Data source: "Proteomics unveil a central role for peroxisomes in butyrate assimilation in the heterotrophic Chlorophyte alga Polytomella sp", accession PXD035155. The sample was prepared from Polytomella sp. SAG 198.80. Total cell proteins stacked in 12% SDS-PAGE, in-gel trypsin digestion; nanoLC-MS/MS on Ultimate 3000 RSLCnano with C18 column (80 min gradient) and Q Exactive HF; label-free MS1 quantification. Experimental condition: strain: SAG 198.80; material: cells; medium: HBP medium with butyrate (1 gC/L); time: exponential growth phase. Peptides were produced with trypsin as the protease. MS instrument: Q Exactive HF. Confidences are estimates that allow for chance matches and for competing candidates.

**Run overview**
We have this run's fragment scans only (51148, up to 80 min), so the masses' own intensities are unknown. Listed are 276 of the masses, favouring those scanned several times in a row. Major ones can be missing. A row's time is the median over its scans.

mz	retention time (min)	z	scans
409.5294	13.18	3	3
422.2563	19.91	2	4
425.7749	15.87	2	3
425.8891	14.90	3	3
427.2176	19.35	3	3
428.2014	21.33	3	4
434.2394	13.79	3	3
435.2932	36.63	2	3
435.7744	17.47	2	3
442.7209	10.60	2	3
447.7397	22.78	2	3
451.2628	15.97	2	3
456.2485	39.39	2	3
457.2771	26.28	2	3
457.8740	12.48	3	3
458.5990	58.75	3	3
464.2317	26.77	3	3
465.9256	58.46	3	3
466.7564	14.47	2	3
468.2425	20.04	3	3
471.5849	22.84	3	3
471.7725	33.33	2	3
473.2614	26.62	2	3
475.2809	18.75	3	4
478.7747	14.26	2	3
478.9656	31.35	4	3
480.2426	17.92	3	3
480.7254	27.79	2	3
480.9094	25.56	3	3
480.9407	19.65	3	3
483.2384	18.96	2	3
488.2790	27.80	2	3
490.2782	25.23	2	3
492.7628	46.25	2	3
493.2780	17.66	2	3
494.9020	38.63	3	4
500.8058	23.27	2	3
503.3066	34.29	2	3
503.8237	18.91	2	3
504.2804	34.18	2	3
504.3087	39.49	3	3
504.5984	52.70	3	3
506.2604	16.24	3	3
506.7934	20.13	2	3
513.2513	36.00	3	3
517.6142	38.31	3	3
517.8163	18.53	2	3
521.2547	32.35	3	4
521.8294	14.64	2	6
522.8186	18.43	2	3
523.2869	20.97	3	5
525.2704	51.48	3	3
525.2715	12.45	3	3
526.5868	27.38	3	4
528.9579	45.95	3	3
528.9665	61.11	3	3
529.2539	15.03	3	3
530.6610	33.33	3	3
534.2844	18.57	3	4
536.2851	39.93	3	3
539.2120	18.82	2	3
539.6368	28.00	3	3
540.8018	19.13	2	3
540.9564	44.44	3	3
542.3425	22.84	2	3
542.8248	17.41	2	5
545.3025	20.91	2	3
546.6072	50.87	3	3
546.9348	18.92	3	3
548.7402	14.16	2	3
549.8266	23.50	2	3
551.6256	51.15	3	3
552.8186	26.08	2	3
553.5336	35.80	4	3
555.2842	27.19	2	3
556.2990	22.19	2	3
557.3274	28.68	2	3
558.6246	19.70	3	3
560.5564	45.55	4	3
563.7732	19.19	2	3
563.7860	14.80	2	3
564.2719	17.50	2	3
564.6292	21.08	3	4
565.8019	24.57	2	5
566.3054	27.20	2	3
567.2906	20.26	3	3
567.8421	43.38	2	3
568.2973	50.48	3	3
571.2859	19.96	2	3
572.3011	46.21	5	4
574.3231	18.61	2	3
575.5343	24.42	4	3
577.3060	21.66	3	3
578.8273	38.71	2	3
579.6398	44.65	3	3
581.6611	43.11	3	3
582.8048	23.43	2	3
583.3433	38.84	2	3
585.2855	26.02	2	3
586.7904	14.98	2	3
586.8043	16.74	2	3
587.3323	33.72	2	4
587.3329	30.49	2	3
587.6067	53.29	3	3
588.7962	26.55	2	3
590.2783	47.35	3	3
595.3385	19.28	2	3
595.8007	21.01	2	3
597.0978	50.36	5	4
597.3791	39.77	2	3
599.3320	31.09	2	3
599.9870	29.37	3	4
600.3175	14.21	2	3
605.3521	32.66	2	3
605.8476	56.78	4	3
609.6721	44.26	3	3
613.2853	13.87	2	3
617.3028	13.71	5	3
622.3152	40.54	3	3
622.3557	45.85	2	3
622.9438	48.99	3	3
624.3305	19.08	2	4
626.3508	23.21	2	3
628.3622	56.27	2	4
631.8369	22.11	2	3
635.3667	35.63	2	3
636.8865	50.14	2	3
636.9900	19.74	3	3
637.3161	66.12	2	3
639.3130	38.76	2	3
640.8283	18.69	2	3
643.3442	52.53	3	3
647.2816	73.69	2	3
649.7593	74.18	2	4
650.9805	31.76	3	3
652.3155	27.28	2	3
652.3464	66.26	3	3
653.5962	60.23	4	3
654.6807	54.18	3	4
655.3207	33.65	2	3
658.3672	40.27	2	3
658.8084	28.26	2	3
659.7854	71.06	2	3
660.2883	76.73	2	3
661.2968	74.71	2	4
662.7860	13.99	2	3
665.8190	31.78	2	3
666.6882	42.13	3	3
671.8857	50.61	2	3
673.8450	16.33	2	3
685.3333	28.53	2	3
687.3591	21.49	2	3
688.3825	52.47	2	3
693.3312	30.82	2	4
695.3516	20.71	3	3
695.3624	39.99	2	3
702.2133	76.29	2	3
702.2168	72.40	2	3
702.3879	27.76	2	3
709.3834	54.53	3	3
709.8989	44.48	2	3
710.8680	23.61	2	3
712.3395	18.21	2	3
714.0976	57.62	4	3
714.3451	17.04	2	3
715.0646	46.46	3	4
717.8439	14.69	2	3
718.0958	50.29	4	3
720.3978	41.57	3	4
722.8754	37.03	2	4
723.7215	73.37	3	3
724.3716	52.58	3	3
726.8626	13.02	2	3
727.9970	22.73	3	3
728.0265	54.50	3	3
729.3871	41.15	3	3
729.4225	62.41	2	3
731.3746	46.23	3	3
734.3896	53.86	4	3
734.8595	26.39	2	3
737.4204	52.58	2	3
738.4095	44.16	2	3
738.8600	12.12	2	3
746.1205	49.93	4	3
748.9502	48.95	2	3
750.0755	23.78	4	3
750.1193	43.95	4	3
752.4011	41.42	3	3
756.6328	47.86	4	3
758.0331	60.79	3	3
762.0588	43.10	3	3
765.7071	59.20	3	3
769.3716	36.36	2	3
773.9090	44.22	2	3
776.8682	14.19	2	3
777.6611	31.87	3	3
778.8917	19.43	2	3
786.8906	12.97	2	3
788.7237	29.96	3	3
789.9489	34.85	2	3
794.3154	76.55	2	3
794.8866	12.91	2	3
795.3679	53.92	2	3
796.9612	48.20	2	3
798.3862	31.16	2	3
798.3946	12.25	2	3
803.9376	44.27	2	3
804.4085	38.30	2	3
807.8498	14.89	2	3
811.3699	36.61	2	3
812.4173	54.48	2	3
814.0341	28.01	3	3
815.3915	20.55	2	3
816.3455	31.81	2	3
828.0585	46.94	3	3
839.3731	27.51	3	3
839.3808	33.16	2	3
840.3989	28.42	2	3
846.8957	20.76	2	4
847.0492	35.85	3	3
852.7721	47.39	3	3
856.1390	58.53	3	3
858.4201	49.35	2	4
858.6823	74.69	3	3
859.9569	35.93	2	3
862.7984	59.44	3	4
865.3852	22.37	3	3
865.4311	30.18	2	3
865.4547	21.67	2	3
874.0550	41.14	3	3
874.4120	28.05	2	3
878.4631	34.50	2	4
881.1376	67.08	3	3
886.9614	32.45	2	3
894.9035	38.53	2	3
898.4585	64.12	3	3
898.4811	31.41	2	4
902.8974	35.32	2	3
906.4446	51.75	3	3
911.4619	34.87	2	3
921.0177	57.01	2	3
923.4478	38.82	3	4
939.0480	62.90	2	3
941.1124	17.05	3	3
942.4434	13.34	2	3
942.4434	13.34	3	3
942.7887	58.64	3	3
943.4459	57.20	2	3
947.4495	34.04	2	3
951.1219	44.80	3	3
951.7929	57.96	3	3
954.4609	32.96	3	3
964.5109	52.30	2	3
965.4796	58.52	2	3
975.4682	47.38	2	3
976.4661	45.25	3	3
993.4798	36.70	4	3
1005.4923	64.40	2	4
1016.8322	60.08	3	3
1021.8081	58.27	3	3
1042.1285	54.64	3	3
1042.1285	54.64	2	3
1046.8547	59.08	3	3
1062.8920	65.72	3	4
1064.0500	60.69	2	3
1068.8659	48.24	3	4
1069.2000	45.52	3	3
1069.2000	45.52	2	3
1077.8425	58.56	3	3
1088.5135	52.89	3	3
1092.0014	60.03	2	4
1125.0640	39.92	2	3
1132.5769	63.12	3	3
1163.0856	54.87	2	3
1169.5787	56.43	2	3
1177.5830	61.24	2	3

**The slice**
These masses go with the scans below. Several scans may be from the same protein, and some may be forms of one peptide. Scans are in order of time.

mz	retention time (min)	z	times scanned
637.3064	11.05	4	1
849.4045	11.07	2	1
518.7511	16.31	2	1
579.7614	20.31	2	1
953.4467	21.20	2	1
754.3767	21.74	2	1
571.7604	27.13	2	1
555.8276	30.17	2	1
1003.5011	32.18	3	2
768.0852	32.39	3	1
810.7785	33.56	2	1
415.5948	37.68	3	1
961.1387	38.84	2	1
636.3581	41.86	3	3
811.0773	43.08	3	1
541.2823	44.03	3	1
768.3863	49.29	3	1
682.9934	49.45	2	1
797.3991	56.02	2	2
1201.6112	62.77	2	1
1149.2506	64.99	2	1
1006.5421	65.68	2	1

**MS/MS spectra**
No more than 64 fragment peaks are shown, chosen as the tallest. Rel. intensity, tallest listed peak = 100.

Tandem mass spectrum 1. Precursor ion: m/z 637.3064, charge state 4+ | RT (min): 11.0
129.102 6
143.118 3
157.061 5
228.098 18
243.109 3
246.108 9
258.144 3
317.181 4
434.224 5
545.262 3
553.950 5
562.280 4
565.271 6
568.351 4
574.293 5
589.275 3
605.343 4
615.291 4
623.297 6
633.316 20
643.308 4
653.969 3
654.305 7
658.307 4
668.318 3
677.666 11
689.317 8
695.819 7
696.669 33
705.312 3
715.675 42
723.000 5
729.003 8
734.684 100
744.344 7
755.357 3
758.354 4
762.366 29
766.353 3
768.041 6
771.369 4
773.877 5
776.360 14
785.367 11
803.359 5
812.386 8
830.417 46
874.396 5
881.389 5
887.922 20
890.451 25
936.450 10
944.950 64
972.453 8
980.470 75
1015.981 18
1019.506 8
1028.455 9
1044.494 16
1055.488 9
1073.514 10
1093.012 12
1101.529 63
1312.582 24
Assignments:
129.102 y1-H2O
157.061 b2-H2O
228.098 b3-H2O
243.109 int. GGGA
246.108 b3
258.144 y2-H2O
434.224 y4
545.262 y5-NH3
553.950 y15+++
562.280 y5
565.271 y10-H2O++
574.293 y10++
633.316 y6
658.307 b9
677.666 y19+++
695.819 y13++
696.669 y20+++
715.675 y21+++
734.684 y22+++
744.344 y7-H2O
755.357 b17-H2O++
762.366 y7
773.877 y14++
830.417 y15++
887.922 y16++
890.451 y8
936.450 y17-NH3++
944.950 y17++
980.470 y18++
1015.981 y19++
1019.506 y9
1044.494 y20++
1093.012 y22-NH3++
1101.529 y22++
Likeliest peptide: SSAVGGGAANDLRGGEQEKEAQSAEK
Certainty: 99%

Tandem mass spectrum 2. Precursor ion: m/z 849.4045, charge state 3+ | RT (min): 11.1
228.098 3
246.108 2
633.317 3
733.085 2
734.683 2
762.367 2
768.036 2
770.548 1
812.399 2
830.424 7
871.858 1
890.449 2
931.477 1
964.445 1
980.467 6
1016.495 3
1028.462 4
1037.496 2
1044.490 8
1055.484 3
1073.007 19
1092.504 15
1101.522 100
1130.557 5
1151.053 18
The same neutral mass as scan 1, at another charge and at about the same time. Recurring here: that scan's b3, y6, y7, y8, y15++, y18++, y20++ and y22++.
Assignments:
228.098 b3-H2O
246.108 b3
633.317 y6
762.367 y7
830.424 y15++
890.449 y8
980.467 y18++
1044.490 y20++
1073.007 y21++
1092.504 y22-H2O++
1101.522 y22++
1151.053 y23++
Likeliest peptide: SSAVGGGAANDLRGGEQEKEAQSAEK
Certainty: 90%

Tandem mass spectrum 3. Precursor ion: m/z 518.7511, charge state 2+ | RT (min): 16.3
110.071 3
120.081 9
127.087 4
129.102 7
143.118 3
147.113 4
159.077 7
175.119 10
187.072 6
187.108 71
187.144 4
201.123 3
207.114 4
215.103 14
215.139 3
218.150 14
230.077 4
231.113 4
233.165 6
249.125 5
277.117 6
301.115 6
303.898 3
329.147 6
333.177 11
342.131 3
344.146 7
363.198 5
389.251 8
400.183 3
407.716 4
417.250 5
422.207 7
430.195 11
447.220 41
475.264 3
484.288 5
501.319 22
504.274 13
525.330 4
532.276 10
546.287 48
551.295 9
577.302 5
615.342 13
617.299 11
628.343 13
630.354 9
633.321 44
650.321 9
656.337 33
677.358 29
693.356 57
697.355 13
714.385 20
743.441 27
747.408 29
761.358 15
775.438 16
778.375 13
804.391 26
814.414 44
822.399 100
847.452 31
Assignments:
120.081 imm F
129.102 y1-H2O
147.113 y1
159.077 int. DA-CO
187.072 int. DA
187.108 a2
201.123 y2-NH3
215.103 b2
218.150 y2
230.077 int. ND
249.125 int. EF-CO
277.117 int. EF
301.115 int. NDA
329.147 int. VND
333.177 y3
344.146 b3
400.183 int. VNDA
430.195 y4-NH3
447.220 y4
546.287 y5
693.356 y6
804.391 y7-H2O
822.399 y7
Likeliest peptide: DVEFVNDAK
Certainty: 99%

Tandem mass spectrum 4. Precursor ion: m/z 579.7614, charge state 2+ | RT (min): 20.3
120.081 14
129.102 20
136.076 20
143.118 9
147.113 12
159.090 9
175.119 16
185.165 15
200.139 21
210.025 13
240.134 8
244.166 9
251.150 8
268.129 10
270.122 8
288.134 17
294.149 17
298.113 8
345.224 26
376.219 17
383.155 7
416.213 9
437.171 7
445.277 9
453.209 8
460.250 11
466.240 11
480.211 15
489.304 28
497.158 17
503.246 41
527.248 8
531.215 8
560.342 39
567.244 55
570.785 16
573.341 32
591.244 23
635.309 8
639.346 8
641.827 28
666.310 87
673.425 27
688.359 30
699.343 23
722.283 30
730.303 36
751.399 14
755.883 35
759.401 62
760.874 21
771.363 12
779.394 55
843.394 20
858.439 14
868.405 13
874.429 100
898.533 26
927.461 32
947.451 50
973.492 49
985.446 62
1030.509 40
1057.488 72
Assignments:
129.102 y1-H2O
136.076 imm Y
147.113 y1
159.090 imm W
288.134 a2
294.149 y2
416.213 y4-CH4SO
480.211 y4
503.246 y5-CH4SO
567.244 y5
666.310 y6-CH4SO
730.303 y6
779.394 y7-CH4SO
843.394 y7
Likeliest peptide: EWLYSGEM[Oxidation]K
Certainty: 90%

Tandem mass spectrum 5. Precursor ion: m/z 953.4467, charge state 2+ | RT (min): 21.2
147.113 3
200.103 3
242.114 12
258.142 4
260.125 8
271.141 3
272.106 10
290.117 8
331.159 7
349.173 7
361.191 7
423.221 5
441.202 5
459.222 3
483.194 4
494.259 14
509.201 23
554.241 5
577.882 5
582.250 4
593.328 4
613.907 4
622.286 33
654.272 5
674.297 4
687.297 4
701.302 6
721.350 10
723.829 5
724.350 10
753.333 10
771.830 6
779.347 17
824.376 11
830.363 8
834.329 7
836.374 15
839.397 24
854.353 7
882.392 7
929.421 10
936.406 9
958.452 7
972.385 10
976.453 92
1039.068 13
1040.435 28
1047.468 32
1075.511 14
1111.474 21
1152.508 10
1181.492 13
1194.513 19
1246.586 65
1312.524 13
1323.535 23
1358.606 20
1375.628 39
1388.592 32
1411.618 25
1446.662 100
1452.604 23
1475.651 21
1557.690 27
Assignments:
147.113 y1
200.103 int. AQ
242.114 b3-H2O
258.142 y2-H2O
260.125 b3
271.141 int. AAQ
331.159 b4
423.221 y3
441.202 b5-H2O
459.222 b5
494.259 y4
582.250 b12-H2O++
593.328 y5
723.829 y13++
779.347 y14-NH3++
830.363 b9
839.397 y7
929.421 b10
958.452 y8-H2O
976.453 y8
1075.511 y9
1246.586 y11
1358.606 y12-NH3
1375.628 y12
1411.618 b14
1446.662 y13
1557.690 y14-NH3
Likeliest peptide: TSAAQAEGNVHDMVAFEK selected as M+1
Certainty: 99%

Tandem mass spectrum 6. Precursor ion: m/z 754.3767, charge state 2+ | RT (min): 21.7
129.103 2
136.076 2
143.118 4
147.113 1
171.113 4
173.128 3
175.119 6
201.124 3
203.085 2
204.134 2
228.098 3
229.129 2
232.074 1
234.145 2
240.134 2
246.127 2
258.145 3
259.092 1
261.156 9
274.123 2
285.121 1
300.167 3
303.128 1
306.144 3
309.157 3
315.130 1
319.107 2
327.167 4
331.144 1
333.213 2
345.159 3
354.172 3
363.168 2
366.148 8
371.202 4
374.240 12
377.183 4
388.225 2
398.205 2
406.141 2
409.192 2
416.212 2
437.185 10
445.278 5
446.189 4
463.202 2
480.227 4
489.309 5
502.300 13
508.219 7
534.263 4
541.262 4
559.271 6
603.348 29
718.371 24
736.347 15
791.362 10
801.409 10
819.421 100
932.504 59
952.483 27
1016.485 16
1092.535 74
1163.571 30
Assignments:
129.103 y1-H2O
143.118 a2
147.113 y1
171.113 b2
173.128 int. LS-CO
201.124 int. LS
204.134 y2
232.074 int. AC[Carbamidomethyl]
240.134 b3-H2O
246.127 int. C[Carbamidomethyl]I-CO
258.145 b3
261.156 y3
274.123 int. C[Carbamidomethyl]I
319.107 int. SAC[Carbamidomethyl]
327.167 b4-H2O
345.159 int. AC[Carbamidomethyl]I
374.240 y4
398.205 b5-H2O
406.141 int. SSAC[Carbamidomethyl]
416.212 b5
445.278 y5
502.300 y6
603.348 y7
718.371 y8
801.409 y9-H2O
819.421 y9
932.504 y10
1092.535 y11
1163.571 y12
Likeliest peptide: GLSSAC[Carbamidomethyl]ITDTGALGGK
Certainty: 99%

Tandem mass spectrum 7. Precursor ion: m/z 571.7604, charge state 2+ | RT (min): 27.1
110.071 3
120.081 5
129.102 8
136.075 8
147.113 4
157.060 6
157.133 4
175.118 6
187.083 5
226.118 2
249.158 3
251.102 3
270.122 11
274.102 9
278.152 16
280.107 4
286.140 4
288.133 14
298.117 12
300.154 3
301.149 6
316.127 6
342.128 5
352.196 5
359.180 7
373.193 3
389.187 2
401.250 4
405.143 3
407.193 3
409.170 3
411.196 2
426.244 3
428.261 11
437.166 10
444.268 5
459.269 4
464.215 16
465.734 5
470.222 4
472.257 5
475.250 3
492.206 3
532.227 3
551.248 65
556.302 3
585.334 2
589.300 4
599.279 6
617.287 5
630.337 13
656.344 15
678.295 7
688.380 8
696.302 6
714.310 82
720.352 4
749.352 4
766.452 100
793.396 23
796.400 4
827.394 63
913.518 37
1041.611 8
Relative to scan 4, the neutral mass is about 16.00 Da lighter. Recurring here: that scan's y1. Shifted by that mass: that scan's y2 to 278.152, y4 to 464.215, y5 to 551.248, y6 to 714.310, y7 to 827.394.
Assignments:
129.102 y1-H2O
136.075 imm Y
147.113 y1
251.102 int. YS
274.102 int. SGE
278.152 y2
288.133 a2
298.117 b2-H2O
316.127 b2
389.187 y3-H2O
405.143 int. SGEM
407.193 y3
437.166 int. YSGE
464.215 y4
551.248 y5
696.302 y6-H2O
714.310 y6
827.394 y7
Likeliest peptide: EWLYSGEMK
Certainty: 99%

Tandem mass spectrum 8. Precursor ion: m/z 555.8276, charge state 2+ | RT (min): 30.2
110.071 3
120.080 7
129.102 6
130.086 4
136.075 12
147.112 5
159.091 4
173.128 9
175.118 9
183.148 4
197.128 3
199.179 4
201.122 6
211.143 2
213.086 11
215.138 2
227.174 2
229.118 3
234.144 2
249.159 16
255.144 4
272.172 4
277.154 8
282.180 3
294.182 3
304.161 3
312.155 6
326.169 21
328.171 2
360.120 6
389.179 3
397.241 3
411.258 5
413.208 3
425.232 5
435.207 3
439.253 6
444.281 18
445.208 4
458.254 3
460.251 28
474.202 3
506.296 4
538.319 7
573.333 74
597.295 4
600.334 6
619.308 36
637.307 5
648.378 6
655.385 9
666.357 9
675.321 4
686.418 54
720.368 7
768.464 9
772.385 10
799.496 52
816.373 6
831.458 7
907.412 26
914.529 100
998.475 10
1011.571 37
Assignments:
173.128 int. IS-CO
175.118 y1
197.128 b2
199.179 int. LI-CO
201.122 int. IS
213.086 int. PD
227.174 int. LI
229.118 int. DL
255.144 y2-NH3
272.172 y2
312.155 b3
326.169 int. PDL
397.241 a4
425.232 b4
439.253 int. PDLI
460.251 y4
506.296 y9++
538.319 b5
573.333 y5
686.418 y6
799.496 y7
914.529 y8
1011.571 y9
Likeliest peptide: VPDLIISTPR
Certainty: 99%

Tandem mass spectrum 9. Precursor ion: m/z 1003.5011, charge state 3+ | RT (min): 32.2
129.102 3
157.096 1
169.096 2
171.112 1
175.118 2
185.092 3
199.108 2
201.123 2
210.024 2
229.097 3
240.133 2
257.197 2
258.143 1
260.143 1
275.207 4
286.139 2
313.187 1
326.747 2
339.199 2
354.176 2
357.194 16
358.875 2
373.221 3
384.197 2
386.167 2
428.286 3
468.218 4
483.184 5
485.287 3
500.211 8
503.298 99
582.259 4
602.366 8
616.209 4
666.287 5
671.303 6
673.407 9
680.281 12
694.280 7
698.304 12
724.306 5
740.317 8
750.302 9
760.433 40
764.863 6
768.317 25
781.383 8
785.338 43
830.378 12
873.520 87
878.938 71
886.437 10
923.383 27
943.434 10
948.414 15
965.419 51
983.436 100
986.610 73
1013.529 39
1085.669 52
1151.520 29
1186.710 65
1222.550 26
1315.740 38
Assignments:
129.102 y1-H2O
157.096 a2
169.096 int. PA
171.112 int. AV
185.092 b2
199.108 int. PT
201.123 int. TV
229.097 int. PM
240.133 int. PAA
257.197 y2-H2O
258.143 a3
260.143 int. MK
275.207 y2
286.139 b3
354.176 int. PAAN
357.194 int. PMK
386.167 int. PSSN
468.218 int. PAANN
485.287 y9-NH3++
500.211 int. PSSNN
503.298 y4
582.259 int. PAANNN
602.366 y5
671.303 b7
673.407 y6
760.433 y7
768.317 b8-NH3
785.338 b8
873.520 y8
965.419 b10-H2O
983.436 b10
986.610 y9
1013.529 y19++
1085.669 y10
1151.520 b12
1186.710 y11
1222.550 b13
1315.740 y12
Likeliest peptide: SPTPSSNNPTPAANNNEETVILSAVPMKK
Certainty: 95%

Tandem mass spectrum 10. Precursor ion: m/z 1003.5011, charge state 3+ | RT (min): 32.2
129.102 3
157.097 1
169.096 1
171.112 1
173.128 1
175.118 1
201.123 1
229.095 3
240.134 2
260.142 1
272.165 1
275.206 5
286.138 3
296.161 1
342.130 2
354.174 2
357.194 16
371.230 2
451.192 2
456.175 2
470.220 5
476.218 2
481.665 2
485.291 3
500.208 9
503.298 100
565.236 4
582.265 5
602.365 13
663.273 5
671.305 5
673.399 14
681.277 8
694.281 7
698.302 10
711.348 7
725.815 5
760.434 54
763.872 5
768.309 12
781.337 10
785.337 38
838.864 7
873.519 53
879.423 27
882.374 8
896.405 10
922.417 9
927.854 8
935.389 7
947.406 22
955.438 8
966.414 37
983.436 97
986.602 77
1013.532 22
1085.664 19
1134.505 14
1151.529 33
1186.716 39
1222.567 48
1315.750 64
The same precursor as scan 9 and at about the same time. Recurring here: scan 9's y6, y7, y8, y9, y10, y11, y12 and y19++.
Assignments:
129.102 y1-H2O
157.097 a2
169.096 int. PA
171.112 int. AV
173.128 int. TV-CO
201.123 int. TV
240.134 int. PAA
260.142 int. MK
275.206 y2
286.138 b3
296.161 int. PTP
354.174 int. PAAN
357.194 int. PMK
470.220 b5
485.291 y9-NH3++
500.208 int. PSSNN
503.298 y4
602.365 y5
673.399 y6
760.434 y7
768.309 b8-NH3
785.337 b8
873.519 y8
955.438 a10
966.414 b10-NH3
983.436 b10
986.602 y9
1013.532 y19++
1085.664 y10
1134.505 b12-NH3
1151.529 b12
1186.716 y11
1222.567 b13
1315.750 y12
Likeliest peptide: SPTPSSNNPTPAANNNEETVILSAVPMKK
Certainty: 95%

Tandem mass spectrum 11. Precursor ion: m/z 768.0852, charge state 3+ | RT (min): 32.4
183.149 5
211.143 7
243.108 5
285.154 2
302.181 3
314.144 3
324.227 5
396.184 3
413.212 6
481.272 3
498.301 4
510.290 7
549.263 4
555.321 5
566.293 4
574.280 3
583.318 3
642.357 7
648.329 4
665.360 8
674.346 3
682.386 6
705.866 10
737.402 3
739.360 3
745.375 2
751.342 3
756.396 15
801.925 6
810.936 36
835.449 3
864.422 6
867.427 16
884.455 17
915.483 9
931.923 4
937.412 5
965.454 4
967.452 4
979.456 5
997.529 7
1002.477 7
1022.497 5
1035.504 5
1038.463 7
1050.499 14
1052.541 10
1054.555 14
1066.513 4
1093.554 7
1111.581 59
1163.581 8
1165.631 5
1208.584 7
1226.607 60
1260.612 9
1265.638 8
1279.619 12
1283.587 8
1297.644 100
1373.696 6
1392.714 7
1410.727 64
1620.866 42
Assignments:
183.149 int. PI-CO
211.143 int. PI
243.108 int. NQ
285.154 b3
314.144 int. ANQ
324.227 int. PII
396.184 b4-NH3
413.212 b4
481.272 y4-NH3
498.301 y4
510.290 int. PIIAD
555.321 y5
566.293 b6-NH3
583.318 b6
642.357 y6
665.360 b7-NH3
682.386 b7
705.866 y14++
756.396 y7
801.925 y16-H2O++
810.936 y16++
867.427 y8-NH3
884.455 y8
997.529 y9
1054.555 y10
1111.581 y11
1226.607 y12
1297.644 y13
1392.714 y14-H2O
1410.727 y14
1620.866 y16
Likeliest peptide: VANQLGVPIIADGGIQNSGHITK
Certainty: 99%

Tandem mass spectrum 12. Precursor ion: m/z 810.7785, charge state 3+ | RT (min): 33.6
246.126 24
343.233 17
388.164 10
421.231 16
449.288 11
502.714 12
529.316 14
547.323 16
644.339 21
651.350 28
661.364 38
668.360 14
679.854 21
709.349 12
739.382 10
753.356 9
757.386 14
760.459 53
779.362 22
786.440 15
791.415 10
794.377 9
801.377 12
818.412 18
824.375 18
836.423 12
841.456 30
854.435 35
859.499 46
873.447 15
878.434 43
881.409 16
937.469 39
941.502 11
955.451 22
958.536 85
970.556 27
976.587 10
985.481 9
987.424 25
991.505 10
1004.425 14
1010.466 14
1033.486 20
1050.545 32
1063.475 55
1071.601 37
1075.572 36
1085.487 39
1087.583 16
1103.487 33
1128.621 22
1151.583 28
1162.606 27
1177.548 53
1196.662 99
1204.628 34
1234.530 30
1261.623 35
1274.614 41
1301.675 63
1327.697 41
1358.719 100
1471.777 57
Assignments:
421.231 b8-H2O++
529.316 b5-H2O
547.323 b5
644.339 b6-NH3
651.350 y12++
661.364 b6
679.854 y13++
760.459 y7
841.456 b8-H2O
941.502 b9-NH3
958.536 b9
1071.601 b10
1075.572 y10
1128.621 b11
1204.628 y11
1301.675 y12
1358.719 y13
1471.777 y14
Likeliest peptide: KGYVVNPTVLGPEDTVGKLDSIK selected as M+1
Certainty: 90%

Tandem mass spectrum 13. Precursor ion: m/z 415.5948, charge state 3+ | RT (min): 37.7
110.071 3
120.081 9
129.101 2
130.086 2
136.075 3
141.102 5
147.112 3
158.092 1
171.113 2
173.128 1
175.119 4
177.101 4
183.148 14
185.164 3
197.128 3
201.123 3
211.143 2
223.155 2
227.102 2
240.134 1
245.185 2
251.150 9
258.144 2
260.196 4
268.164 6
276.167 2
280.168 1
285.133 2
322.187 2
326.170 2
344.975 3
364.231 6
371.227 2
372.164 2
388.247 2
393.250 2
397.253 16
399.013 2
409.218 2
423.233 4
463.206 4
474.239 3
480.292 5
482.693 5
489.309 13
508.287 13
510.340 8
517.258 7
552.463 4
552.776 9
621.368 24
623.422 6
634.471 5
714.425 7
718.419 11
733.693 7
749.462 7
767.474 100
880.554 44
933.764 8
Assignments:
110.071 imm H
129.101 y1-H2O
130.086 y1-NH3
141.102 a2
147.112 y1
171.113 int. IG
173.128 int. SL-CO
183.148 int. PI-CO
197.128 int. PV
201.123 int. SL
211.143 int. PI
223.155 int. LH-CO
240.134 int. IGS-H2O
251.150 int. LH
258.144 int. IGS
260.196 y2
268.164 b3
364.231 int. LLH
371.227 int. IGSL
397.253 y3
489.309 y9++
510.340 y4
623.422 y5
749.462 y7-H2O
767.474 y7
880.554 y8
Likeliest peptide: APVPIGSLLHLK
Certainty: 99%

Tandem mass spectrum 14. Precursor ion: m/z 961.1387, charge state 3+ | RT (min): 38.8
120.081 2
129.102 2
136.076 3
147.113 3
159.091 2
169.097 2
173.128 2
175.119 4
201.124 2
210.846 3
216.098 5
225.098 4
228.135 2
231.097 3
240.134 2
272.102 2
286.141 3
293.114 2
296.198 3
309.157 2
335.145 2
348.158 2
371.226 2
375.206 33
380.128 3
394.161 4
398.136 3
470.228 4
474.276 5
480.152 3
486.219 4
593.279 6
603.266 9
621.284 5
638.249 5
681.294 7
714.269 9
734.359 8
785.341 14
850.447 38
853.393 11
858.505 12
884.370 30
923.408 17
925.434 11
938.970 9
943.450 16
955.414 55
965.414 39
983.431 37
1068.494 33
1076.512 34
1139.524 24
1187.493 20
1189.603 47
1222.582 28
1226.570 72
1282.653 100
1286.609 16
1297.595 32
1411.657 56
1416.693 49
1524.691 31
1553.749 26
Assignments:
129.102 y1-H2O
147.113 y1
286.141 b3
375.206 y3
470.228 b5
474.276 y4
785.341 b8
858.505 y8
965.414 b10-H2O
983.431 b10
1222.582 b13
Likeliest peptide: SPTPSSNNPTPAANNNEETVILSAVPMK selected as M+1
Certainty: 70%
Next best: other, 30%

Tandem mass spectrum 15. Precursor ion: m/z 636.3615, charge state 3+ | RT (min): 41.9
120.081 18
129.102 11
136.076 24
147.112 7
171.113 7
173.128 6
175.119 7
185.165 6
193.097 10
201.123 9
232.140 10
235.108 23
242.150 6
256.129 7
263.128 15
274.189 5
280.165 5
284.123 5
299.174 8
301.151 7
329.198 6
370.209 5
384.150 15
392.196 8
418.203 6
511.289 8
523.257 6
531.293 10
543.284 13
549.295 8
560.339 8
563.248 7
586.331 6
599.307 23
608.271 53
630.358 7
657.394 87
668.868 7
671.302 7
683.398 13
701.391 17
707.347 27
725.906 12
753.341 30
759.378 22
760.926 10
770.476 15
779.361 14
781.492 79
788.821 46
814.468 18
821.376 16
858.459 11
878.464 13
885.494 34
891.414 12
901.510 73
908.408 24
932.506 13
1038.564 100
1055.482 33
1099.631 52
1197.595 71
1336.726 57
Assignments:
175.119 y1
232.140 y2
242.150 int. AIG
256.129 b3-H2O
370.209 int. AIGQ
418.203 y4
531.293 y5
630.358 y6
668.868 y13++
701.391 y7
760.926 y15++
814.468 y8
858.459 b18-NH3++
901.510 y9
1038.564 y10
1336.726 y13
Likeliest peptide: VSSIAIGQIHSLAVLADGR
Certainty: 99%

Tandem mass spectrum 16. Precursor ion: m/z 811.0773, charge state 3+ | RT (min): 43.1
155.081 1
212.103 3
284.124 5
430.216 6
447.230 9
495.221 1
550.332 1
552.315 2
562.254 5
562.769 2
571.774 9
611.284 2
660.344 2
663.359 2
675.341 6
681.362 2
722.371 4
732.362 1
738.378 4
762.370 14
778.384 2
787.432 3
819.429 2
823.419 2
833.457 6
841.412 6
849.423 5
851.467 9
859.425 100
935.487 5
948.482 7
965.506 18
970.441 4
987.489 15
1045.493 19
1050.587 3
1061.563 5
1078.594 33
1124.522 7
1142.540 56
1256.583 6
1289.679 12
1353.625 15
Assignments:
155.081 int. PG
212.103 int. PN
284.124 int. PGE
430.216 y8++
447.230 y4
495.221 int. PNPGE
552.315 b4
562.254 y5
562.769 y11-H2O++
571.774 y11++
675.341 y6
681.362 b5
738.378 b6
762.370 y7
778.384 b14-NH3++
833.457 b7-H2O
841.412 y8-H2O
851.467 b7
859.425 y8
935.487 b17++
948.482 b8-NH3
965.506 b8
1045.493 y10
1061.563 b9-NH3
1078.594 b9
1124.522 y11-H2O
1142.540 y11
1256.583 y12
1289.679 b11
1353.625 y13
Likeliest peptide: KYFLEGLNLPNPGEPSLDSQGR
Certainty: 99%

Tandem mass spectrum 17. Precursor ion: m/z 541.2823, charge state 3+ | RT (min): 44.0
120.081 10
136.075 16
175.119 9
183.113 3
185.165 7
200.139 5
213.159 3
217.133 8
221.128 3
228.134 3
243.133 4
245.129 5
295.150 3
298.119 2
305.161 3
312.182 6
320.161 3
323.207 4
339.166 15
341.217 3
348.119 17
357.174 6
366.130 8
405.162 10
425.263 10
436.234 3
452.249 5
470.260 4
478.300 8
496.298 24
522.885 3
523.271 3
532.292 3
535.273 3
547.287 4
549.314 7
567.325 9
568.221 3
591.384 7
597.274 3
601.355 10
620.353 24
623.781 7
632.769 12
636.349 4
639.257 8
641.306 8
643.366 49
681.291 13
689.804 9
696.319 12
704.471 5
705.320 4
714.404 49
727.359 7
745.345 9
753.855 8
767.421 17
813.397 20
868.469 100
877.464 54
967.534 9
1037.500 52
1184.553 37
Assignments:
120.081 imm F
136.075 imm Y
175.119 y1
185.165 int. VL-CO
200.139 a2
213.159 int. VL
217.133 int. PF-CO
228.134 b2
245.129 int. PF
295.150 y2-NH3
312.182 y2
323.207 b3-H2O
341.217 b3
405.162 int. PFC[Carbamidomethyl]
425.263 y3
496.298 y4
535.273 prec-H2O+++
567.325 b5-H2O
568.221 int. PFC[Carbamidomethyl]Y
639.257 int. PFC[Carbamidomethyl]YA
641.306 y10++
643.366 y5
714.404 y6
727.359 b6-H2O
877.464 y7
1037.500 y8
1184.553 y9
Likeliest peptide: QVLPFC[Carbamidomethyl]YAFAIHR
Certainty: 99%

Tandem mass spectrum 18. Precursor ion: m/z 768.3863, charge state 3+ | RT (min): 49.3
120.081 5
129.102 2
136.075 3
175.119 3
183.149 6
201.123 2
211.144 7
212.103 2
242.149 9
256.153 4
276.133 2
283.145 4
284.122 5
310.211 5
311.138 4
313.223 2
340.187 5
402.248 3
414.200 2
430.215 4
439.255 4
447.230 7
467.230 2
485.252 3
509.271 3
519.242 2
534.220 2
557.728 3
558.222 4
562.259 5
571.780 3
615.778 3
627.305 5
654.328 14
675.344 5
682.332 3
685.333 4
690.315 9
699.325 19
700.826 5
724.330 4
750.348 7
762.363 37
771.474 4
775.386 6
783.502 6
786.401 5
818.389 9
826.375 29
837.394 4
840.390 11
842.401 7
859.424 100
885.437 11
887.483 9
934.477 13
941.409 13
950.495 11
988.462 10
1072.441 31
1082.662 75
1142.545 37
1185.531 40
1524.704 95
Compared with scan 16, this peptide measures about 128.07 Da lighter. Recurring here: that scan's y4, y5, y6, y7, y8, y8++, y11 and y11++.
Assignments:
120.081 imm F
136.075 imm Y
175.119 y1
283.145 a2
284.122 int. PGE
311.138 b2
414.200 int. EGLN
430.215 y8++
447.230 y4
562.259 y5
571.780 y11++
627.305 y18+++
675.344 y6
762.363 y7
842.401 y8-NH3
859.424 y8
950.495 b8
988.462 y9
1142.545 y11
Likeliest peptide: YFLEGLNLPNPGEPSLDSQGR
Certainty: 90%

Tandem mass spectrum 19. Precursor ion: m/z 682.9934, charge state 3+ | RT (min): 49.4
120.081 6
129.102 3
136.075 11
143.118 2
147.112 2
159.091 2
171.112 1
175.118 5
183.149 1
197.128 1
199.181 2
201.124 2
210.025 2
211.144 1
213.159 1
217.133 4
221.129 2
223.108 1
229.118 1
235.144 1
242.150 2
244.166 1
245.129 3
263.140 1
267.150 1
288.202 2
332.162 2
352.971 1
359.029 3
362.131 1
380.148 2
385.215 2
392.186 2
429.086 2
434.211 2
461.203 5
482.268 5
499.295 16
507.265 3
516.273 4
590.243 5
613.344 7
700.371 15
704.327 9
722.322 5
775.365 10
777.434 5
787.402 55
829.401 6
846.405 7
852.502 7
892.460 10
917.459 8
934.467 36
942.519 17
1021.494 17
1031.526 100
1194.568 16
Assignments:
120.081 imm F
136.075 imm Y
175.118 y1
201.124 int. VE-CO
229.118 int. VE
235.144 int. YV-CO
245.129 int. MI
263.140 int. YV
288.202 y2
332.162 int. PFS
362.131 b3-H2O
380.148 b3
385.215 y3-NH3
461.203 b4-H2O
482.268 y4-NH3
499.295 y4
507.265 y9-H2O++
516.273 y9++
590.243 b5-H2O
613.344 y5
700.371 y6
775.365 y13-H2O++
787.402 y7
917.459 y8-NH3
934.467 y8
1031.526 y9
1194.568 y10
Likeliest peptide: ESYVEMIYPFSSNPNLR selected as M+1
Certainty: 99%

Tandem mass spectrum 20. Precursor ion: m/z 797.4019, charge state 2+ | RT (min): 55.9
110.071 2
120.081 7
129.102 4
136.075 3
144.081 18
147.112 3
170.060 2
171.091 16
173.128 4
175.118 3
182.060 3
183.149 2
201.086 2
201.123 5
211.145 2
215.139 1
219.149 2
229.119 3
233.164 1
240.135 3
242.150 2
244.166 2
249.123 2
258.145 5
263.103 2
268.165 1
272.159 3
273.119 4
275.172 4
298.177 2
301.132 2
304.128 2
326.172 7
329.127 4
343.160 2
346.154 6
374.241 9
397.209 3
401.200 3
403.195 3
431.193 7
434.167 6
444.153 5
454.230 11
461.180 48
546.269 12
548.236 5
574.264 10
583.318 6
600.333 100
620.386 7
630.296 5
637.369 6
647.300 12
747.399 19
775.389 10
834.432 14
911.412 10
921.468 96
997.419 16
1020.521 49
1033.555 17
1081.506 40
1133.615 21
Assignments: no assignments
Likeliest peptide: no reliable match

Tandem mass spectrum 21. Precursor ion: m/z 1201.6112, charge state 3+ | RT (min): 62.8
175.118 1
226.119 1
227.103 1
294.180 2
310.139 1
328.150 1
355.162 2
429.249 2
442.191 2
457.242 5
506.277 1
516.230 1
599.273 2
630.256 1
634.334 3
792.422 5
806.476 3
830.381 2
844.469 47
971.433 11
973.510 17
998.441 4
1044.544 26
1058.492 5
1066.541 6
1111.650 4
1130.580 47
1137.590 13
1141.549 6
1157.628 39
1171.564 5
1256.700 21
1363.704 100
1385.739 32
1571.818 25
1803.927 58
Assignments:
175.118 y1
226.119 int. PQ
227.103 int. PE
294.180 int. PPV
310.139 int. PET-H2O
328.150 int. PET
355.162 int. PQE
442.191 int. SPQE
457.242 int. PPVY
806.476 y7
1058.492 b10
1130.580 y20++
1137.590 y10
1171.564 b11
1363.704 y12
1803.927 y16
Likeliest peptide: ISPQESGPDFIVAPPVYPETLPEAMEYVAGLKR selected as M+2
Certainty: 90%

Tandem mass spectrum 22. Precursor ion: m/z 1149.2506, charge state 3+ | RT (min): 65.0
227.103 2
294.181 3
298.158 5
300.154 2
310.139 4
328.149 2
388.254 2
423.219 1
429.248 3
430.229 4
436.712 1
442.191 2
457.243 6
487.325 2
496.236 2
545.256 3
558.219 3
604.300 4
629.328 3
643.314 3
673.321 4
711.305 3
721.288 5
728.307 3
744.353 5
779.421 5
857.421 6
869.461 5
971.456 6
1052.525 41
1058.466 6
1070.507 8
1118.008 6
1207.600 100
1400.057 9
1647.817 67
Assignments:
294.181 int. PPV
310.139 int. PET-H2O
328.149 int. PET
388.254 y4
442.191 int. SPQE
457.243 int. PPVY
487.325 y5
558.219 int. PEAME
604.300 y11++
779.421 y7
1052.525 y19++
1058.466 b10
1207.600 y11
1647.817 y15
Likeliest peptide: ISPQESGPDFIVAPPVYPETLPEAMEYVAGLK selected as M+1
Certainty: 60%
Next best: other, 40%

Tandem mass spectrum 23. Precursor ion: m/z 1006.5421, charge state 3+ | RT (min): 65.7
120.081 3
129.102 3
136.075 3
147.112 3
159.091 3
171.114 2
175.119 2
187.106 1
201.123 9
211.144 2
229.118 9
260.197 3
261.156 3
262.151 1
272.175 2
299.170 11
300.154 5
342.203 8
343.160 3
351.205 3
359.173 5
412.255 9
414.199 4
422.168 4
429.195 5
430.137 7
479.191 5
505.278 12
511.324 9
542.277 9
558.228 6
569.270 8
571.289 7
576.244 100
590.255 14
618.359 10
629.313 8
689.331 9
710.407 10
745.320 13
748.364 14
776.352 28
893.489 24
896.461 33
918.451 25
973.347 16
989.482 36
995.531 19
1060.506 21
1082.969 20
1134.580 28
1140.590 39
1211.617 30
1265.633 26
Assignments:
120.081 imm F
129.102 y1-H2O
147.112 y1
171.114 b2
260.197 y2
299.170 b3
412.255 b4
505.278 y4
511.324 b5
618.359 y5
710.407 b8
893.489 y7
1265.633 y11
Likeliest peptide: VAQLVAAGVDAIILDSSQGDSLFQINMIK selected as M+1
Certainty: 90%

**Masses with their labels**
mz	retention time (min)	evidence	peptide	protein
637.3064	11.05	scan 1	SSAVGGGAANDLRGGEQEKEAQSAEK	HotDog ACOT-type domain-containing protein (A0A7S0V8N1)
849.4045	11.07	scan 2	SSAVGGGAANDLRGGEQEKEAQSAEK	HotDog ACOT-type domain-containing protein (A0A7S0V8N1)
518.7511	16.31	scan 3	DVEFVNDAK	Inosine-5'-monophosphate dehydrogenase (A0A7S0UKQ8)
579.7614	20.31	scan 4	EWLYSGEM[Oxidation]K	Inosine-5'-monophosphate dehydrogenase (A0A7S0UKQ8)
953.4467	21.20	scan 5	TSAAQAEGNVHDMVAFEK selected as M+1	Inosine-5'-monophosphate dehydrogenase (A0A7S0UKQ8)
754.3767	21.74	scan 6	GLSSAC[Carbamidomethyl]ITDTGALGGK	Inosine-5'-monophosphate dehydrogenase (A0A7S0UKQ8)
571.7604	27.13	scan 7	EWLYSGEMK	Inosine-5'-monophosphate dehydrogenase (A0A7S0UKQ8)
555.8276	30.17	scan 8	VPDLIISTPR	HotDog ACOT-type domain-containing protein (A0A7S0V8N1)
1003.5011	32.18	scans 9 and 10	SPTPSSNNPTPAANNNEETVILSAVPMKK	HotDog ACOT-type domain-containing protein (A0A7S0V8N1)
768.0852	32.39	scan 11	VANQLGVPIIADGGIQNSGHITK	Inosine-5'-monophosphate dehydrogenase (A0A7S0UKQ8)
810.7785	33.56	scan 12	KGYVVNPTVLGPEDTVGKLDSIK selected as M+1	Inosine-5'-monophosphate dehydrogenase (A0A7S0UKQ8)
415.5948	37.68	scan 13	APVPIGSLLHLK	HotDog ACOT-type domain-containing protein (A0A7S0V8N1)
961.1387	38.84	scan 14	SPTPSSNNPTPAANNNEETVILSAVPMK selected as M+1 (uncertain)	HotDog ACOT-type domain-containing protein (A0A7S0V8N1), if the peptide is right
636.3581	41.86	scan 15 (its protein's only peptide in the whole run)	VSSIAIGQIHSLAVLADGR	RCC1-like domain-containing protein (A0A7S0YH71) (rests on one peptide)
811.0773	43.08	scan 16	KYFLEGLNLPNPGEPSLDSQGR	Inosine-5'-monophosphate dehydrogenase (A0A7S0UKQ8)
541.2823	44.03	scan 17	QVLPFC[Carbamidomethyl]YAFAIHR	HotDog ACOT-type domain-containing protein (A0A7S0V8N1)
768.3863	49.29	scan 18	YFLEGLNLPNPGEPSLDSQGR	Inosine-5'-monophosphate dehydrogenase (A0A7S0UKQ8)
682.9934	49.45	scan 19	ESYVEMIYPFSSNPNLR selected as M+1	HotDog ACOT-type domain-containing protein (A0A7S0V8N1)
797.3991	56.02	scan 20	unknown	-
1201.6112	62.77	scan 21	ISPQESGPDFIVAPPVYPETLPEAMEYVAGLKR selected as M+2	HotDog ACOT-type domain-containing protein (A0A7S0V8N1)
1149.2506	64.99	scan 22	ISPQESGPDFIVAPPVYPETLPEAMEYVAGLK selected as M+1 (uncertain)	HotDog ACOT-type domain-containing protein (A0A7S0V8N1), if the peptide is right
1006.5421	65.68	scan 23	VAQLVAAGVDAIILDSSQGDSLFQINMIK selected as M+1	Inosine-5'-monophosphate dehydrogenase (A0A7S0UKQ8)

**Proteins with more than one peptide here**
- Scans 1, 2, 8, 9, 10, 13, 17, 19 and 21: 7 peptides of HotDog ACOT-type domain-containing protein (PPAR00522_LOCUS14654, A0A7S0V8N1, Polytomella parva). These scans cover residues 32-44, 76-92, 223-232, 330-358, 415-426, 470-502 and 527-552 of its 592 residues. Scans 14 and 22 may belong here too.
- Scans 3, 4, 5, 6, 7, 11, 12, 16, 18 and 23: 9 peptides of Inosine-5'-monophosphate dehydrogenase (PPAR00522_LOCUS1861, A0A7S0UKQ8, Polytomella parva). These scans cover residues 105-127, 131-146, 155-163, 214-235, 252-280, 345-367, 471-479 and 484-501 of its 504 residues.